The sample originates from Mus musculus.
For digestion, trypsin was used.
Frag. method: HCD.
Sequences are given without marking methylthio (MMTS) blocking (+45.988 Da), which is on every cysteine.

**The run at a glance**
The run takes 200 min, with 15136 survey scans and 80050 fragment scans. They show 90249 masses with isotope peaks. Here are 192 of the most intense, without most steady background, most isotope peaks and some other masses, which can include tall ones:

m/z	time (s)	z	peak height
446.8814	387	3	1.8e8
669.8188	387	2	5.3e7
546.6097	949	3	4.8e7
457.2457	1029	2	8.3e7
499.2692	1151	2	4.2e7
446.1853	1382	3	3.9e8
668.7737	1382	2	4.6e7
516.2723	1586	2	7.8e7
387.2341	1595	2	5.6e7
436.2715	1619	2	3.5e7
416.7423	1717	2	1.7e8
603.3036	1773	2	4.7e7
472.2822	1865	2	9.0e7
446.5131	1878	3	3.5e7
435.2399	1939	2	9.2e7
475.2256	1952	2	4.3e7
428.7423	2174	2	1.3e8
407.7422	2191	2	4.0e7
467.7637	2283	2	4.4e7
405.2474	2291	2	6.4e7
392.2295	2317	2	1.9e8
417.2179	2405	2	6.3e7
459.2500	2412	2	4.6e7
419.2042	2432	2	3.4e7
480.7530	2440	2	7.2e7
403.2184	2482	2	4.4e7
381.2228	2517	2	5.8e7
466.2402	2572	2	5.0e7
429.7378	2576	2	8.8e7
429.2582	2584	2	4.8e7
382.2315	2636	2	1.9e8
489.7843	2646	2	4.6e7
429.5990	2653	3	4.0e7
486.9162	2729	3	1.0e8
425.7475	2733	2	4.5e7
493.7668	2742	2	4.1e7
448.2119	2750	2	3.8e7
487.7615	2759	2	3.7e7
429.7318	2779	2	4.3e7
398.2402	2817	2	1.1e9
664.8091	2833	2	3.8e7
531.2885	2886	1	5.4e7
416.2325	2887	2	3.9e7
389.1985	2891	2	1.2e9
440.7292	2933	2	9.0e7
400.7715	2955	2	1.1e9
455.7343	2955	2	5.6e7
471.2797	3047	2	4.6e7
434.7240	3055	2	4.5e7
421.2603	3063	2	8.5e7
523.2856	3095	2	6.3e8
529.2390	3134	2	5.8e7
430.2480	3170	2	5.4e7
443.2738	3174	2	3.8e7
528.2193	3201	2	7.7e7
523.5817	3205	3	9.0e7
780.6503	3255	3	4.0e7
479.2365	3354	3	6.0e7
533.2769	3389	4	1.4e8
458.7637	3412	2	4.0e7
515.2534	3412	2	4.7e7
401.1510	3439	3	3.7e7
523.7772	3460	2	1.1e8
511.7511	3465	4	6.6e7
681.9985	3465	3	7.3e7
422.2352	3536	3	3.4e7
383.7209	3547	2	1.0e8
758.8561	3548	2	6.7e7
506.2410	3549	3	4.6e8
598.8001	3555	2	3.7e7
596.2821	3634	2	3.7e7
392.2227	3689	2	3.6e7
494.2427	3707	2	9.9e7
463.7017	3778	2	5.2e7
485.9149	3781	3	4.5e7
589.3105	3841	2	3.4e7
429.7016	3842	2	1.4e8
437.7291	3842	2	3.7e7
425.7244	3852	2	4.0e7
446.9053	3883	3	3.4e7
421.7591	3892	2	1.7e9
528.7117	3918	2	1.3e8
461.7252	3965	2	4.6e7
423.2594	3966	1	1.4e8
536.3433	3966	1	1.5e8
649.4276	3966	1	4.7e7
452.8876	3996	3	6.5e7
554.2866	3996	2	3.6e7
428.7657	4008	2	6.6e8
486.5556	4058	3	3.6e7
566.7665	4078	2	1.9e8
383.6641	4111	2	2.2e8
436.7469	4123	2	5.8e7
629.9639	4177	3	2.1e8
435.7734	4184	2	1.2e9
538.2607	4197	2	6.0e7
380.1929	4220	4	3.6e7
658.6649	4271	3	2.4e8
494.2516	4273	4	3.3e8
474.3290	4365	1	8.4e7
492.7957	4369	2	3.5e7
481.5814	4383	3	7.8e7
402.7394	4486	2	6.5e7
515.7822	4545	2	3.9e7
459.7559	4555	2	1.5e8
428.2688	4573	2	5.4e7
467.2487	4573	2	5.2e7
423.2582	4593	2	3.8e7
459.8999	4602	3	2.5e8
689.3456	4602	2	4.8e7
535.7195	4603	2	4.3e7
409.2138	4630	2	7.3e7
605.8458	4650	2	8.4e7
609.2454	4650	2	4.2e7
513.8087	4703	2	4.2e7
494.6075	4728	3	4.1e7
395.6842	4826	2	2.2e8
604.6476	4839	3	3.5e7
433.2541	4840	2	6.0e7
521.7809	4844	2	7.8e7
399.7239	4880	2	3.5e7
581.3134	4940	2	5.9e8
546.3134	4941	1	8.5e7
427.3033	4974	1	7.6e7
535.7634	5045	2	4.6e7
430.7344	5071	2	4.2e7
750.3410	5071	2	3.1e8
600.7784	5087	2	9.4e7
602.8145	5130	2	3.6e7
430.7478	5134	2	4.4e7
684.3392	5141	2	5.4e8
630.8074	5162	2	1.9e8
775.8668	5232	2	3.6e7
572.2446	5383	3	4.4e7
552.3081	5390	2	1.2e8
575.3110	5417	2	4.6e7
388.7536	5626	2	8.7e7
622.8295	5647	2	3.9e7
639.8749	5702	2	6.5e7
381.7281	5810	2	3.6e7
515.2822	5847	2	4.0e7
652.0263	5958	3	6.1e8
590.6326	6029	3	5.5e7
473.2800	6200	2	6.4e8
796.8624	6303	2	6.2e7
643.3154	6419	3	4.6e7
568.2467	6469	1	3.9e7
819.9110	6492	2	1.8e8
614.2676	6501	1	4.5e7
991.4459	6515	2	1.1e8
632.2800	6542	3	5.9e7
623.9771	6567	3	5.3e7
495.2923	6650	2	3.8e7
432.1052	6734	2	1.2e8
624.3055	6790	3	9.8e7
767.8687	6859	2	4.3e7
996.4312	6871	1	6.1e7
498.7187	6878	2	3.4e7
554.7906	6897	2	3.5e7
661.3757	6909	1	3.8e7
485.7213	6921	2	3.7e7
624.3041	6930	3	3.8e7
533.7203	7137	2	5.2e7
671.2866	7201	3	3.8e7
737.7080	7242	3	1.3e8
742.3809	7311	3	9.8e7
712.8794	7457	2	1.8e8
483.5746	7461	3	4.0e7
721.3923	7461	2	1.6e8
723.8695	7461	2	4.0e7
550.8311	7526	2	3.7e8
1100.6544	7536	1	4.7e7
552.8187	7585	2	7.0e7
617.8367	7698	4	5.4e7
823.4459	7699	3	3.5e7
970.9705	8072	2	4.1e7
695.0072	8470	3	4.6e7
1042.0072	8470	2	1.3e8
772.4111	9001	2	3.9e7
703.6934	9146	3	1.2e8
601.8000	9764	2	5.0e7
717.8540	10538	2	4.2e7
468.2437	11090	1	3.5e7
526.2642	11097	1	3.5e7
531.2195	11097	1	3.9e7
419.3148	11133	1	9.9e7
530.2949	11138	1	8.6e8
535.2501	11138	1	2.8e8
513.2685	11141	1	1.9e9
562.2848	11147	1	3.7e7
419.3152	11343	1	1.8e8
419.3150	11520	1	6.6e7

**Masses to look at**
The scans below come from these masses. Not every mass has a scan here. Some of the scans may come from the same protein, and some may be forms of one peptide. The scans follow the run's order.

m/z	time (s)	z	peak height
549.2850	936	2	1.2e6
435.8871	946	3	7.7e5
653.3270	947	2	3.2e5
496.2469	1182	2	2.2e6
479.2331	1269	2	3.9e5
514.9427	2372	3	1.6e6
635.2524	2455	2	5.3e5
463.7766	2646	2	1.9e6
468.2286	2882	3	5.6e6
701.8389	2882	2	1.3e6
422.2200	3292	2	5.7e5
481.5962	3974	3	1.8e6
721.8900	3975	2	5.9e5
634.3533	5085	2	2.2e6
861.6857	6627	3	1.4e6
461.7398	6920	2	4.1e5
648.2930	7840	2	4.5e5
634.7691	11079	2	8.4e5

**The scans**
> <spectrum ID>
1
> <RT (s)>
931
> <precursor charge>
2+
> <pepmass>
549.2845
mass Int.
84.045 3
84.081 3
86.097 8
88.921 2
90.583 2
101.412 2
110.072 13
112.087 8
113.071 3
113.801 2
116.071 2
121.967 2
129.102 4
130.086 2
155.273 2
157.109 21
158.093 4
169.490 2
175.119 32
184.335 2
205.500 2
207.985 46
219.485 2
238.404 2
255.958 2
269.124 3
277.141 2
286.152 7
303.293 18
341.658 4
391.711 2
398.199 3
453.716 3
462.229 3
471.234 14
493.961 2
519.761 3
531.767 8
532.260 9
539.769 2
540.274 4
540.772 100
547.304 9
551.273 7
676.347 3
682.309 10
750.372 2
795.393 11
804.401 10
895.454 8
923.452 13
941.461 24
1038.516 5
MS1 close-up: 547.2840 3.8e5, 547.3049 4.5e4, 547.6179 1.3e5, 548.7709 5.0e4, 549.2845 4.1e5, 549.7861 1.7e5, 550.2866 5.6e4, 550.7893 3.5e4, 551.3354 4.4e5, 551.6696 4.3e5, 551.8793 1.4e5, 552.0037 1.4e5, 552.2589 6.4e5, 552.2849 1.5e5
Call: RHQEMLQR
Posterior probability: 0.99
Other possibilities: none found
Assigned peaks: y(1) +R = 175.119; y(4) +MLQ = 547.304; y(5) +E = 676.347; y(6) +Q = 804.401; y(7) +H = 941.461; y(7)²⁺ = 471.234; b(4) = 551.273; b(5) +M = 682.309; b(5)²⁺ = 341.658; b(6) +L = 795.393; b(6)²⁺ = 398.199; b(7) +Q = 923.452; b(7)²⁺ = 462.229; y(1)-H2O = 157.109; y(1)-NH3 = 158.093; y(2)-NH3 = 286.152; b(2)-NH3 = 277.141; b(7)-NH3²⁺ = 453.716; a(7) = 895.454; precursor-H2O²⁺ = 540.274; precursor-NH3²⁺ = 540.772; imm(E-H2O) = 84.045; imm(L/I) = 86.097; imm(H) = 110.072; imm(R-NH3) = 112.087

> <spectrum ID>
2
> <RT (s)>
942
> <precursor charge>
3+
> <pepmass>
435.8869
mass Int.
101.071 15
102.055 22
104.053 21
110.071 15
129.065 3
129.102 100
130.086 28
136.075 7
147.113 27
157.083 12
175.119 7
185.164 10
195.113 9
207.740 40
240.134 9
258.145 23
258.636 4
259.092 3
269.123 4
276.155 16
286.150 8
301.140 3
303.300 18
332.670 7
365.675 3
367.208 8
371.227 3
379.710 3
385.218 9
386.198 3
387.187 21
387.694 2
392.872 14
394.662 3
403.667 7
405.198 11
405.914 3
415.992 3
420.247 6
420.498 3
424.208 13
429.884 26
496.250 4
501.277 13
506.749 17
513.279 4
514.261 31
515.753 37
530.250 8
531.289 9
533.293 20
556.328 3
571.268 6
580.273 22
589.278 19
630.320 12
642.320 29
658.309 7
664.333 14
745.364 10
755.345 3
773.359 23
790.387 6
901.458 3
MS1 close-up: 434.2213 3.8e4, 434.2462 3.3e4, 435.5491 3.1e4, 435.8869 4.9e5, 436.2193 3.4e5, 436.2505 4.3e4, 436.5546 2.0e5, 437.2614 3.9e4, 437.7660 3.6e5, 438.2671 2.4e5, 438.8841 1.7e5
Call: ERVEQMKEEK
Posterior probability: 0.99
Other possibilities: none found
Assigned peaks: y(1) +K = 147.113; y(2) +E = 276.155; y(3) +E = 405.198; y(4) +K = 533.293; y(5) +M = 664.333; y(5)²⁺ = 332.670; y(9)³⁺ = 392.872; b(2) +ER = 286.150; b(3) +V = 385.218; b(4) +E = 514.261; b(5) +Q = 642.320; b(6) +M = 773.359; b(6)²⁺ = 387.187; b(7) +K = 901.458; b(8)²⁺ +E = 515.753; b(9)²⁺ +E = 580.273; y(1)-H2O = 129.102; y(1)-NH3 = 130.086; y(2)-H2O = 258.145; y(4)-NH3²⁺ = 258.636; y(6)-H2O²⁺ = 387.694; b(2)-NH3 = 269.123; b(3)-H2O = 367.208; b(4)-H2O = 496.250; b(6)-H2O = 755.345; b(8)-H2O²⁺ = 506.749; b(9)-H2O²⁺ = 571.268; a(1) = 102.055; a(6) = 745.364; precursor-H2O³⁺ = 429.884; int(EE) = 259.092; int(RVEQ) = 513.279; imm(Q) = 101.071; imm(M) = 104.053

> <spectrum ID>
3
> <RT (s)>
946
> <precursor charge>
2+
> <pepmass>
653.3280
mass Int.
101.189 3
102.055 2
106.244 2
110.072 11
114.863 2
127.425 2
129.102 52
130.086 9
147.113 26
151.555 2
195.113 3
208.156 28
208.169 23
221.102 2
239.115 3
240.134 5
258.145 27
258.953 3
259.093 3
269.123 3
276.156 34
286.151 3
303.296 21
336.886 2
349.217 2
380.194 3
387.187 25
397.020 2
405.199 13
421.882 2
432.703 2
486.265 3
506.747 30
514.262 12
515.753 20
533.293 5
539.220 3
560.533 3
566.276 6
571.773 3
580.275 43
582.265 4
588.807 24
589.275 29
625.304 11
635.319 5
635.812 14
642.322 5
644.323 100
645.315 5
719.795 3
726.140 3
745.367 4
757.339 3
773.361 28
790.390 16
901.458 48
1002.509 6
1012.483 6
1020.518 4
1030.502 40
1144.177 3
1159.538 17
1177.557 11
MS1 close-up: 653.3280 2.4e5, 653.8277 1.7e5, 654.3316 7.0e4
Same neutral mass as scan 2, in a different charge state and at about the same time. Shared peaks include scan 2's b(6)²⁺, b(7), b(8)²⁺, b(9)²⁺, y(1), y(2), y(3) and y(4).
Call: ERVEQMKEEK
Posterior probability: 0.99
Other possibilities: none found
Assigned peaks: y(1) +K = 147.113; y(2) +E = 276.156; y(3) +E = 405.199; y(4) +K = 533.293; y(9)²⁺ = 588.807; b(2) +ER = 286.151; b(4) +VE = 514.262; b(5) +Q = 642.322; b(6) +M = 773.361; b(6)²⁺ = 387.187; b(7) +K = 901.458; b(8) +E = 1030.502; b(8)²⁺ = 515.753; b(9) +E = 1159.538; b(9)²⁺ = 580.275; y(1)-H2O = 129.102; y(1)-NH3 = 130.086; y(2)-H2O = 258.145; b(2)-NH3 = 269.123; b(8)-H2O = 1012.483; b(8)-H2O²⁺ = 506.747; a(1) = 102.055; a(4) = 486.265; a(6) = 745.367; a(8) = 1002.509; precursor-H2O²⁺ = 644.323; int(EE) = 259.093

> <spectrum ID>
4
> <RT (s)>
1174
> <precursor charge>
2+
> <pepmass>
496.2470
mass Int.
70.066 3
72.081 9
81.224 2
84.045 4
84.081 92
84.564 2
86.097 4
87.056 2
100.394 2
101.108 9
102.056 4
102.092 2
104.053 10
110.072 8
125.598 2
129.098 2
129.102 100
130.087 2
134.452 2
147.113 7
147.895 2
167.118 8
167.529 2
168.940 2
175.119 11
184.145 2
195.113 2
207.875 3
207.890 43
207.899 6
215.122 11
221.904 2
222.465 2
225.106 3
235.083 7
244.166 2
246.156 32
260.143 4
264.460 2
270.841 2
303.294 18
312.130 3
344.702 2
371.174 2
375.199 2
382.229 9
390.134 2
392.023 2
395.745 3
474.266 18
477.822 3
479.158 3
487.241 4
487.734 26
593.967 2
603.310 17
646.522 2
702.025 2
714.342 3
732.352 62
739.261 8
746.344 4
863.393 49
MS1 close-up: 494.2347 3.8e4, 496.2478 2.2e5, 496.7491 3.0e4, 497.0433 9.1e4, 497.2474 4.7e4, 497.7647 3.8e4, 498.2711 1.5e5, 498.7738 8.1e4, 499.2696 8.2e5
Call: KMEEVEAR
Posterior probability: 0.99
Other possibilities: none found
Assigned peaks: y(1) +R = 175.119; y(2) +A = 246.156; y(3) +E = 375.199; y(4) +V = 474.266; y(5) +E = 603.310; y(6) +E = 732.352; y(7) +M = 863.393; b(2) +KM = 260.143; b(6) = 746.344; y(6)-H2O = 714.342; b(3)-H2O = 371.174; a(1) = 101.108; precursor-H2O²⁺ = 487.241; precursor-NH3²⁺ = 487.734; int(MEE) = 390.134; imm(V) = 72.081; imm(E-H2O) = 84.045; imm(K-NH3) = 84.081; imm(E) = 102.056; imm(M) = 104.053

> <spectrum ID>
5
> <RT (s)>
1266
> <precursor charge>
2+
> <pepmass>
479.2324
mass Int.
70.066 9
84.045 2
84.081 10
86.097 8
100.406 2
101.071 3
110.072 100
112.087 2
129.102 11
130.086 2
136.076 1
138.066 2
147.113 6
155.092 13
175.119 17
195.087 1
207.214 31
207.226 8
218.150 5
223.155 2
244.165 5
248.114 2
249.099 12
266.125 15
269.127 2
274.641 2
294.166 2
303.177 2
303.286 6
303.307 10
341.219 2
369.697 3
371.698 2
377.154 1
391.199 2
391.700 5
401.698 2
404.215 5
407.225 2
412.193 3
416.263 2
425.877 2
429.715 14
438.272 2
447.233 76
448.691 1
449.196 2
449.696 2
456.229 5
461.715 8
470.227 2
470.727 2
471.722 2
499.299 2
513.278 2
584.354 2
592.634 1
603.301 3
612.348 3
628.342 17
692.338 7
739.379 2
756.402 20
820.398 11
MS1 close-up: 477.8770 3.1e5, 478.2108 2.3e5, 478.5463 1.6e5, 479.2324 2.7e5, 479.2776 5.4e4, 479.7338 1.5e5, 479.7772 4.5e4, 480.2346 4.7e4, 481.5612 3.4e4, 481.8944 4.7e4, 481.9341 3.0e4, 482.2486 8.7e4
Call: HQEM[Oxidation]LQR
Posterior probability: 0.99
Other possibilities: none found
Assigned peaks: y(1) +R = 175.119; y(2) +Q = 303.177; y(3) +L = 416.263; y(5) +EM[Oxidation] = 692.338; y(6) +Q = 820.398; b(2) +HQ = 266.125; y(4)-CH4SO = 499.299; y(5)-CH4SO = 628.342; y(6)-CH4SO = 756.402; y(6)-H2O²⁺ = 401.698; b(2)-H2O = 248.114; b(2)-NH3 = 249.099; b(3)-H2O = 377.154; precursor-CH4SO²⁺ = 447.233; precursor-H2O²⁺ = 470.227; imm(E-H2O) = 84.045; imm(L/I) = 86.097; imm(Q) = 101.071; imm(H) = 110.072; imm(R-NH3) = 112.087; precursor-H2O²⁺ 13C = 470.727

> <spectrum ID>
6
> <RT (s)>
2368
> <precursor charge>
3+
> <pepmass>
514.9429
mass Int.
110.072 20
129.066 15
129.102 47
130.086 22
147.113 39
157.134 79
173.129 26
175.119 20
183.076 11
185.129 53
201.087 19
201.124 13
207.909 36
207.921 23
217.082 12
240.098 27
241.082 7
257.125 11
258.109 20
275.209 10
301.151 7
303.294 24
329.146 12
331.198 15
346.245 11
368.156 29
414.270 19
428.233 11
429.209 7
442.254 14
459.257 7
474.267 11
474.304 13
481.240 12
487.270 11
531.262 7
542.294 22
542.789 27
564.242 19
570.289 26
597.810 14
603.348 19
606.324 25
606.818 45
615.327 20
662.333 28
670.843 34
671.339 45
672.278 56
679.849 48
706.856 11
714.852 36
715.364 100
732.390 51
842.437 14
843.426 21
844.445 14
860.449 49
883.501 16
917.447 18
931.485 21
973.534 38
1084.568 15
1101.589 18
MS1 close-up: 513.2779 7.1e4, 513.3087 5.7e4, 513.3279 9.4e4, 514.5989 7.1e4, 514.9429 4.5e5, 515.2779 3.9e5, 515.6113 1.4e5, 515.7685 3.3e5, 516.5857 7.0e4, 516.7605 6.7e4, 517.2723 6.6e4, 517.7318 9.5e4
Call: LAEQQLQEEQAKK
Posterior probability: 0.99
Other possibilities: none found
Assigned peaks: y(1) +K = 147.113; y(2) +K = 275.209; y(3) +A = 346.245; y(4) +Q = 474.304; y(5) +E = 603.348; y(6) +E = 732.390; y(7) +Q = 860.449; y(8) +L = 973.534; y(8)²⁺ = 487.270; y(9) +Q = 1101.589; y(10)²⁺ +Q = 615.327; y(11)²⁺ +E = 679.849; y(12)²⁺ +A = 715.364; b(2) +LA = 185.129; b(5) +EQQ = 570.289; y(1)-H2O = 129.102; y(1)-NH3 = 130.086; y(7)-H2O = 842.437; y(7)-NH3 = 843.426; y(9)-NH3 = 1084.568; y(9)-H2O²⁺ = 542.294; y(9)-NH3²⁺ = 542.789; y(10)-H2O²⁺ = 606.324; y(10)-NH3²⁺ = 606.818; y(11)-H2O²⁺ = 670.843; y(11)-NH3²⁺ = 671.339; y(12)-NH3²⁺ = 706.856; a(2) = 157.134; int(AE-H2O) = 183.076; int(AE) = 201.087; int(EQ-H2O) = 240.098; int(QQ) = 257.125; int(EQ) = 258.109; int(AEQ) = 329.146

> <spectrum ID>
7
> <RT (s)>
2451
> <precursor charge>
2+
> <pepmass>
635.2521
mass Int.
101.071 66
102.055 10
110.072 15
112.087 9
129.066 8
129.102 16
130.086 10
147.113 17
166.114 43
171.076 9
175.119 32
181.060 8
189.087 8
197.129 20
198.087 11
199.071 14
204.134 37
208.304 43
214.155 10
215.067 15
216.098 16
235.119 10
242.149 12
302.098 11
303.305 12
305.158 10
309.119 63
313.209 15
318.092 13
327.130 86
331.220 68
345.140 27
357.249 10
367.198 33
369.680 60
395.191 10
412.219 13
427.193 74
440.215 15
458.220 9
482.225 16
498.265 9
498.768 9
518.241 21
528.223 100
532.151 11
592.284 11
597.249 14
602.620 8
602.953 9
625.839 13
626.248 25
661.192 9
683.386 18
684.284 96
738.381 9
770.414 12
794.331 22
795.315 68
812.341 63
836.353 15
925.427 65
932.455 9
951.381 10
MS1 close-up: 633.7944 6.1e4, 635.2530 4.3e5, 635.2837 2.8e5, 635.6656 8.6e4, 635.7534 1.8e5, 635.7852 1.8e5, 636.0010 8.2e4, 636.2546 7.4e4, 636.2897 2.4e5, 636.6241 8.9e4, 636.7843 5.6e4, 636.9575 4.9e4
Call: [Acetyl]-GDSDDEYDRR
Posterior probability: 0.99
Other possibilities: none found
Assigned peaks: y(1) +R = 175.119; y(2) +R = 331.220; y(5)²⁺ +EYD = 369.680; y(6)²⁺ +D = 427.193; y(8)²⁺ +SD = 528.223; b(2) +[Acetyl]-GD = 215.067; b(3) +S = 302.098; b(5) +DD = 532.151; b(6) +E = 661.192; y(2)-H2O = 313.209; y(4)-NH3 = 592.284; y(6)-NH3 = 836.353; y(7)-NH3 = 951.381; precursor-H2O²⁺ = 626.248; int(DSD) = 318.092; imm(E) = 102.055; imm(R-NH3) = 112.087

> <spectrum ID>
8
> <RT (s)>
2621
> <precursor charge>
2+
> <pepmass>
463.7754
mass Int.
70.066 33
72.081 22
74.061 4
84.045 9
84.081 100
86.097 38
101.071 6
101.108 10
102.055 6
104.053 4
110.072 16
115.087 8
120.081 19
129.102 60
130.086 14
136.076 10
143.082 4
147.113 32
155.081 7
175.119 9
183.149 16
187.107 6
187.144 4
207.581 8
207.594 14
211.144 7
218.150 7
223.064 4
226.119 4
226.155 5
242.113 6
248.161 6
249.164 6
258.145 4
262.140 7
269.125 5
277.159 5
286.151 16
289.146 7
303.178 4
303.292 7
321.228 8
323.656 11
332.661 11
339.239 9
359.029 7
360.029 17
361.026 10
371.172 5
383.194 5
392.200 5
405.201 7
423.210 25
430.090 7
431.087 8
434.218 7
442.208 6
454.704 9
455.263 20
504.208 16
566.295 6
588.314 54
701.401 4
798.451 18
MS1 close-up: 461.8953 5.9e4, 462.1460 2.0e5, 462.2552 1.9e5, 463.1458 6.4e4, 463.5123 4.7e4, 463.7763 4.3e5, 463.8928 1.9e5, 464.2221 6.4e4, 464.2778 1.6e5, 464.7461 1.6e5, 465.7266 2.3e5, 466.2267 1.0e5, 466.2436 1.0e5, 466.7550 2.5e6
Call: KPIPSWAK
Posterior probability: 0.99
Other possibilities: none found
Assigned peaks: y(1) +K = 147.113; y(2) +A = 218.150; y(5) +PSW = 588.314; y(6) +I = 701.401; y(7) +P = 798.451; b(2) +KP = 226.155; b(3) +I = 339.239; y(1)-H2O = 129.102; y(1)-NH3 = 130.086; b(3)-H2O = 321.228; a(1) = 101.108; precursor-NH3²⁺ = 455.263; int(PSW) = 371.172; int(PSWA) = 442.208; imm(P) = 70.066; imm(K-NH3) = 84.081; imm(L/I) = 86.097

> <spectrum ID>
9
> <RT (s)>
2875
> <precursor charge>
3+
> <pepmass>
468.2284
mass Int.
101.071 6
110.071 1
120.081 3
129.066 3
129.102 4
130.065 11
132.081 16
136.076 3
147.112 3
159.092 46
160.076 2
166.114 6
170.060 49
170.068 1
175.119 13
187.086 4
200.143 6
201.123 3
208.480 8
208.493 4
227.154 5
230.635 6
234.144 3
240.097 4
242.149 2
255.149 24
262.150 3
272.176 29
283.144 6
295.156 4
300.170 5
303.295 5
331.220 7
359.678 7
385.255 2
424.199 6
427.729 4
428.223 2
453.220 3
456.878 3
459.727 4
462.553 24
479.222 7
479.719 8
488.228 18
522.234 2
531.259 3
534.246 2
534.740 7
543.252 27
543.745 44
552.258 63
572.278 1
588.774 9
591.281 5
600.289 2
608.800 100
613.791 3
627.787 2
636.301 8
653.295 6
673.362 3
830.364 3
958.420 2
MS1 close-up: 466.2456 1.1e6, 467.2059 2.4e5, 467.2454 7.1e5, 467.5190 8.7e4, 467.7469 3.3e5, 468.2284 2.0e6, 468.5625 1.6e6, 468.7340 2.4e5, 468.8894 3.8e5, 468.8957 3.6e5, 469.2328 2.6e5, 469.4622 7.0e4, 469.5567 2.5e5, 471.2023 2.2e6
Call: WLQQEEEERR
Posterior probability: 0.99
Other possibilities: none found
Assigned peaks: y(1) +R = 175.119; y(2) +R = 331.220; y(2)²⁺ = 166.114; y(3)²⁺ +E = 230.635; y(4)²⁺ +E = 295.156; y(5)²⁺ +E = 359.678; y(6)²⁺ +E = 424.199; y(7)²⁺ +Q = 488.228; y(8)²⁺ +Q = 552.258; y(9)²⁺ +L = 608.800; b(2) +WL = 300.170; y(4)-NH3 = 572.278; y(6)-NH3 = 830.364; y(7)-NH3 = 958.420; y(7)-H2O²⁺ = 479.222; y(7)-NH3²⁺ = 479.719; y(8)-H2O²⁺ = 543.252; y(8)-NH3²⁺ = 543.745; y(9)-NH3²⁺ = 600.289; a(2) = 272.176; precursor-NH3³⁺ = 462.553; int(LQ) = 242.149; imm(Q) = 101.071; imm(W) = 159.092

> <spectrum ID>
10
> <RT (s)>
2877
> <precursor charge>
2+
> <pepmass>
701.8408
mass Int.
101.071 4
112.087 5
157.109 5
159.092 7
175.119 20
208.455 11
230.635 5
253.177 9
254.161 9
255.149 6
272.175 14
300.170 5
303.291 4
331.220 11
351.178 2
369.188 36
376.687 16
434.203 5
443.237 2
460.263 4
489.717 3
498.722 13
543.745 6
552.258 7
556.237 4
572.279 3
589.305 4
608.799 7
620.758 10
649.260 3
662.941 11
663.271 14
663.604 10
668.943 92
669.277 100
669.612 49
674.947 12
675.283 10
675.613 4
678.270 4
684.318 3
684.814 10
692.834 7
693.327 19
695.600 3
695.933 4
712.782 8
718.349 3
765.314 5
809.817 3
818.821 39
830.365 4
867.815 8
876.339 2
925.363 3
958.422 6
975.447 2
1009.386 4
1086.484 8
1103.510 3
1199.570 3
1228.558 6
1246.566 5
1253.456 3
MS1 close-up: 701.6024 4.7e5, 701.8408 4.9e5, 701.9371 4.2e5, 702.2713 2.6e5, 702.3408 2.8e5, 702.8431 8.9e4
Same neutral mass as scan 9, in a different charge state and at about the same time. The peaks in common include scan 9's b(2), y(1), y(2), y(8)²⁺ and y(9)²⁺.
Call: WLQQEEEERR
Posterior probability: 0.99
Other possibilities: none found
Assigned peaks: y(1) +R = 175.119; y(2) +R = 331.220; y(3) +E = 460.263; y(4) +E = 589.305; y(5) +E = 718.349; y(7) +QE = 975.447; y(8) +Q = 1103.510; y(8)²⁺ = 552.258; y(9)²⁺ +L = 608.799; b(2) +WL = 300.170; b(9) = 1228.558; y(1)-H2O = 157.109; y(3)-NH3 = 443.237; y(4)-NH3 = 572.279; y(6)-NH3 = 830.365; y(7)-NH3 = 958.422; y(8)-NH3 = 1086.484; y(8)-NH3²⁺ = 543.745; y(9)-NH3 = 1199.570; a(2) = 272.175; precursor-H2O²⁺ = 692.834; precursor-NH3²⁺ = 693.327; imm(Q) = 101.071; imm(R-NH3) = 112.087; imm(W) = 159.092

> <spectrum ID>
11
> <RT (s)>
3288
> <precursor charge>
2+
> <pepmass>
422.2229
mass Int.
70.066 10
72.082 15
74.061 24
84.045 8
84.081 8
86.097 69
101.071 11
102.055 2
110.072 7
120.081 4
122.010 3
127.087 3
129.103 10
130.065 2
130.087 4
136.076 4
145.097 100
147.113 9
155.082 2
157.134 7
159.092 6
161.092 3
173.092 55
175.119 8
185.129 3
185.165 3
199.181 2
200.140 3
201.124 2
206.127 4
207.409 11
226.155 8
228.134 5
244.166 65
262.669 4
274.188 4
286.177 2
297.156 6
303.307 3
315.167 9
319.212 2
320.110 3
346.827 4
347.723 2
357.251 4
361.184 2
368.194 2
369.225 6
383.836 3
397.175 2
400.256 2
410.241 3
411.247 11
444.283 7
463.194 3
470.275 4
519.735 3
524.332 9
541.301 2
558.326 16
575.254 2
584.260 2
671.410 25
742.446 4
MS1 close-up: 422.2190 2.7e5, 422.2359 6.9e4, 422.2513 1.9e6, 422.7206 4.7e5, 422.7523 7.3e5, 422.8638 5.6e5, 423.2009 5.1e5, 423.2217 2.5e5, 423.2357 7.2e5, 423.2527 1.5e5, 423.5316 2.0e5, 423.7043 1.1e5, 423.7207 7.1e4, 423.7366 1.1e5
Call: CGIIHVR
Posterior probability: 0.90
Other possibilities: none found
Assigned peaks: y(1) +R = 175.119; y(2) +V = 274.188; y(3) +H = 411.247; y(4) +I = 524.332; y(4)²⁺ = 262.669; y(5)²⁺ +I = 319.212; y(6)²⁺ +G = 347.723; b(3) +CGI = 320.110; a(1) = 122.010; imm(V) = 72.082; imm(L/I) = 86.097; imm(H) = 110.072
Likely interfering peptide: TALNSLPK (2+), giving y(1) = 147.113; b(2) = 173.092; y(2) = 244.166; b(3) = 286.177; y(3) = 357.251; y(4) = 444.283; y(5) = 558.326; y(6) = 671.410; y(7) = 742.446

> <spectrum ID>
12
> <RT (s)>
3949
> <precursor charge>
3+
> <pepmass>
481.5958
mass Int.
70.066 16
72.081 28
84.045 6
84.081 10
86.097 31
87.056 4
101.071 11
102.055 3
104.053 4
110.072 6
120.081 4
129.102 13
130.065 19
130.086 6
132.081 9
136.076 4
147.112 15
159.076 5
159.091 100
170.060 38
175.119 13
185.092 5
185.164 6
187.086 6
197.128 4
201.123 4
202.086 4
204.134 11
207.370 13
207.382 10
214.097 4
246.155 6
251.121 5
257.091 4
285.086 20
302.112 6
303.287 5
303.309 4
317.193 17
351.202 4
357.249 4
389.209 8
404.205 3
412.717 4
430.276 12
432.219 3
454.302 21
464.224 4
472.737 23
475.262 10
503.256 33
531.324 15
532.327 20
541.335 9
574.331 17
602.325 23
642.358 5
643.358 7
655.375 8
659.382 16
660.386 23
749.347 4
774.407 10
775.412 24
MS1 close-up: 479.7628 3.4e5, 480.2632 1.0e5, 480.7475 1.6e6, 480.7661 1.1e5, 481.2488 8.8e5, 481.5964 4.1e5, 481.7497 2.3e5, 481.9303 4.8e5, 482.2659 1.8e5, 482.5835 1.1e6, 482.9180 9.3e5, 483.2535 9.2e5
Call: RTSSAVWNSPPLK
Posterior probability: 0.99
Other possibilities: none found
Assigned peaks: y(1) +K = 147.112; y(3) +PL = 357.249; y(4) +P = 454.302; y(5) +S = 541.335; y(6) +N = 655.375; b(4) = 432.219; b(5) +A = 503.256; b(6) +V = 602.325; y(1)-H2O = 129.102; y(1)-NH3 = 130.086; y(7)-NH3²⁺ = 412.717; a(3) = 317.193; a(5) = 475.262; a(6) = 574.331; int(SA) = 159.076; int(SP) = 185.092; imm(P) = 70.066; imm(V) = 72.081; imm(K-NH3) = 84.081; imm(L/I) = 86.097; imm(N) = 87.056; imm(W) = 159.091
Likely interfering peptide: WDQTLAAR (2+), giving y(1) = 175.119; y(2) = 246.155; b(2) = 302.112; y(4) = 430.276; y(5) = 531.324; y(6) = 659.382; y(7) = 774.407

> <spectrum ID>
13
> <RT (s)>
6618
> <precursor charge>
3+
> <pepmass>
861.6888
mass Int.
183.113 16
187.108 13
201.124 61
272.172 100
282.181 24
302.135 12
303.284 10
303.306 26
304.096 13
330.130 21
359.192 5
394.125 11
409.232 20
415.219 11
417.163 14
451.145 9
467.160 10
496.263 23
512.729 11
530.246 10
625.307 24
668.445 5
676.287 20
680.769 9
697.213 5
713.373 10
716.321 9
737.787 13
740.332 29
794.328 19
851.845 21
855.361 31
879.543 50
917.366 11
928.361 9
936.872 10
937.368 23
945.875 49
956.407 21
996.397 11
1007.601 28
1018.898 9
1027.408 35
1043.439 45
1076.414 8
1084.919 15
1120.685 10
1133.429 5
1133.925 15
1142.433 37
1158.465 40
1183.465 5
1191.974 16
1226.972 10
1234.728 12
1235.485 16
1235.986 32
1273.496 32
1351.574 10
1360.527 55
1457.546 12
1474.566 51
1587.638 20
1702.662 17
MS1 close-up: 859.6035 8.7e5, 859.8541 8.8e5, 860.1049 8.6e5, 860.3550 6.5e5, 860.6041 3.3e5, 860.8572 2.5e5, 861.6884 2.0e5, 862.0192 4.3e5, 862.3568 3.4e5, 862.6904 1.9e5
Call: ISVDDYGMDLNSDDSTDDESHPR
Posterior probability: 0.99
Other possibilities: none found
Assigned peaks: y(2) +PR = 272.172; y(3) +H = 409.232; y(4) +S = 496.263; y(5) +E = 625.307; y(6) +D = 740.332; y(7) +D = 855.361; y(8) +T = 956.407; y(9) +S = 1043.439; y(10) +D = 1158.465; y(11) +D = 1273.496; y(12) +S = 1360.527; y(12)²⁺ = 680.769; y(13) +N = 1474.566; y(13)²⁺ = 737.787; y(14)²⁺ +L = 794.328; y(15)²⁺ +D = 851.845; y(16)²⁺ +M = 917.366; y(17)²⁺ +G = 945.875; y(18)²⁺ +Y = 1027.408; y(19)²⁺ +D = 1084.919; y(20)²⁺ +D = 1142.433; y(21)²⁺ +V = 1191.974; y(22)²⁺ +S = 1235.485; b(2) +IS = 201.124; b(4) +VD = 415.219; b(5) +D = 530.246; b(9) = 996.397; y(13)-NH3 = 1457.546; y(17)-H2O²⁺ = 936.872; y(17)-NH3²⁺ = 937.368; y(18)-NH3²⁺ = 1018.898; y(19)-NH3²⁺ = 1076.414; y(20)-H2O²⁺ = 1133.429; y(20)-NH3²⁺ = 1133.925; y(21)-NH3²⁺ = 1183.465; y(22)-NH3²⁺ = 1226.972; b(2)-H2O = 183.113; b(3)-H2O = 282.181; int(SV) = 187.108; int(SVD) = 302.135; int(GMD) = 304.096; int(VDD) = 330.130; int(DDY) = 394.125; int(SVDD) = 417.163; int(DDYG) = 451.145; int(DYGM) = 467.160; y(22)²⁺ 13C = 1235.986

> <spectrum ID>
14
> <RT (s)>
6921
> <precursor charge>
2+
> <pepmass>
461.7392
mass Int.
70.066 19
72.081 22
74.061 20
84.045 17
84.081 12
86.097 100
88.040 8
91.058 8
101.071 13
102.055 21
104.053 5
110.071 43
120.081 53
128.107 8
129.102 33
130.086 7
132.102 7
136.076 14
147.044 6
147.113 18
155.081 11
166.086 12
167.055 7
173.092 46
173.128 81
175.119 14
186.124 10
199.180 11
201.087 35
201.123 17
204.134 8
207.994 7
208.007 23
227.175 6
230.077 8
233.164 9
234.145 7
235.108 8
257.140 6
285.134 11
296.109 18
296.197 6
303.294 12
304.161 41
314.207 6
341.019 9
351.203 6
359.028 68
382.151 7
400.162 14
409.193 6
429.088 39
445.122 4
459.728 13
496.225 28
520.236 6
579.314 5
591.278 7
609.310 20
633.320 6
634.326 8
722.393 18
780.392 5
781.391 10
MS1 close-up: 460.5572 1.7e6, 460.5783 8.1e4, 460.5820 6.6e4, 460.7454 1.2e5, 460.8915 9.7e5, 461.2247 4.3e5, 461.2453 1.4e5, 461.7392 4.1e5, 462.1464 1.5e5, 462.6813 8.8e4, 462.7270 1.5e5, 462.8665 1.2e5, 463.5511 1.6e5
Call: AEIISLCK
Posterior probability: 0.99
Other possibilities: none found
Assigned peaks: y(1) +K = 147.113; y(2) +C = 296.109; y(3) +L = 409.193; y(4) +S = 496.225; y(5) +I = 609.310; y(6) +I = 722.393; b(2) +AE = 201.087; y(1)-H2O = 129.102; y(1)-NH3 = 130.086; a(2) = 173.092; int(IIS-H2O) = 296.197; int(IIS) = 314.207; imm(E-H2O) = 84.045; imm(K-NH3) = 84.081; imm(L/I) = 86.097; imm(E) = 102.055

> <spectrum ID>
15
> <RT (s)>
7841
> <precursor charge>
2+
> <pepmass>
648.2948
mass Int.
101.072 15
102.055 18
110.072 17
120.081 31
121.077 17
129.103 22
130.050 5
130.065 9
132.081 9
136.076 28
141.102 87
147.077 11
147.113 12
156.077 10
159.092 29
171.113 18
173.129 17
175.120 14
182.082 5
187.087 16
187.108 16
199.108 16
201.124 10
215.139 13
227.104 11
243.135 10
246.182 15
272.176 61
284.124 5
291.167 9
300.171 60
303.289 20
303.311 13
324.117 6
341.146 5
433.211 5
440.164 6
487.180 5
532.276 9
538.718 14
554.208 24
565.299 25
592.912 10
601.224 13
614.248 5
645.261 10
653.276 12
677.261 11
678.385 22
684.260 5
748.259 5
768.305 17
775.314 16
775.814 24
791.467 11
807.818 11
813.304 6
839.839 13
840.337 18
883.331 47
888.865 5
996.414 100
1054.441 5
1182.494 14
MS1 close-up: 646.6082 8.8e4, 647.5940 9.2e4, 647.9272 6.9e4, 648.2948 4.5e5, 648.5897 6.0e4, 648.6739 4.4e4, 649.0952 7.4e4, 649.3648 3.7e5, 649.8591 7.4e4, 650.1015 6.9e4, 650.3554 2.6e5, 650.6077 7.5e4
Call: IWLDDVNCSGK
Posterior probability: 0.90
Other possibilities: none found
Assigned peaks: y(1) +K = 147.113; y(3) +SG = 291.167; y(4) +C = 440.164; y(5) +N = 554.208; y(6) +V = 653.276; y(7) +D = 768.305; y(8) +D = 883.331; y(9) +L = 996.414; y(10) +W = 1182.494; b(2) +IW = 300.171; y(1)-H2O = 129.103; y(2)-NH3 = 187.108; a(2) = 272.176; imm(W) = 159.092

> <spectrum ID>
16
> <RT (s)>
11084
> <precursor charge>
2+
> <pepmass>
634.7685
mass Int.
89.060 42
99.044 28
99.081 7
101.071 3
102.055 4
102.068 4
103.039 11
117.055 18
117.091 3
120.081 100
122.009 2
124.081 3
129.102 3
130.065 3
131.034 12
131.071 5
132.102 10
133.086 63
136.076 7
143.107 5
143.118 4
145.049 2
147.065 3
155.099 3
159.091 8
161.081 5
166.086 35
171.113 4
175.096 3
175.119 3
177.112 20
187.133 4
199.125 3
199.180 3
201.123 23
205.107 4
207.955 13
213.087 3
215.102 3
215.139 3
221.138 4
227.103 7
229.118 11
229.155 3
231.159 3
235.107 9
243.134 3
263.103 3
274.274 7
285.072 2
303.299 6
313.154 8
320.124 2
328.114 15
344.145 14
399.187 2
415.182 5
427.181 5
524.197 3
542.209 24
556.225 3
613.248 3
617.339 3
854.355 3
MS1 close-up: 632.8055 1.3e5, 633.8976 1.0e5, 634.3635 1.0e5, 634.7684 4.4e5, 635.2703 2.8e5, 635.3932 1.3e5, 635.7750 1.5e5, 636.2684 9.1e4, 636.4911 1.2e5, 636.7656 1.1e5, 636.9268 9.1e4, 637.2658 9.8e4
Call: DLDAPDDVDFF
Posterior probability: 0.60
Other possibilities: none found
Assigned peaks: y(1) +F = 166.086; y(2) +F = 313.154; y(7) = 854.355; b(2) +DL = 229.118; b(3) +D = 344.145; b(4) +A = 415.182; a(2) = 201.123; int(PDD) = 328.114; int(PDDV) = 427.181; int(PDDVD) = 542.209; imm(F) = 120.081

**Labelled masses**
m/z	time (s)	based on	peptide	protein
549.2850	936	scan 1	RHQEMLQR	Incenp
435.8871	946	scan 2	ERVEQMKEEK	Incenp
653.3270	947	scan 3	ERVEQMKEEK	Incenp
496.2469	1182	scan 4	KMEEVEAR	Incenp
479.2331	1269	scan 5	HQEM[Oxidation]LQR	Incenp
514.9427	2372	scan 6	LAEQQLQEEQAKK	Incenp
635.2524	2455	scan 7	[Acetyl]-GDSDDEYDRR	Srrt
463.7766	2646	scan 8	KPIPSWAK	Incenp
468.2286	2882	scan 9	WLQQEEEERR	Incenp
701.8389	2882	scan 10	WLQQEEEERR	Incenp
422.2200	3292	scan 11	CGIIHVR	Srrt
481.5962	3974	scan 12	RTSSAVWNSPPLK	Incenp
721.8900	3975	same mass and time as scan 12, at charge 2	RTSSAVWNSPPLK	Incenp
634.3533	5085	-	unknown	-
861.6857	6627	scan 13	ISVDDYGMDLNSDDSTDDESHPR	Incenp
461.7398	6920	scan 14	AEIISLCK	Srrt
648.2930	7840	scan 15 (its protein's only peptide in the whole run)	IWLDDVNCSGK	Cd5l (rests on one peptide)
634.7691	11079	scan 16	DLDAPDDVDFF (uncertain)	Srrt, if the peptide is right

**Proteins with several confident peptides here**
- Scans 1, 2, 3, 4, 5, 6, 8, 9, 10, 12 and 13: 9 peptides of Inner centromere protein (Incenp, Q9WU62). These scans cover residues 561-570, 605-612, 624-640, 735-747, 785-815 and 859-871 of its 880 residues.
- Scans 7, 11 and 14: 3 peptides of Serrate RNA effector molecule homolog (Srrt, Q99MR6). These scans cover residues 2-11, 434-441 and 639-645 of its 875 residues. Scan 16 may belong here too.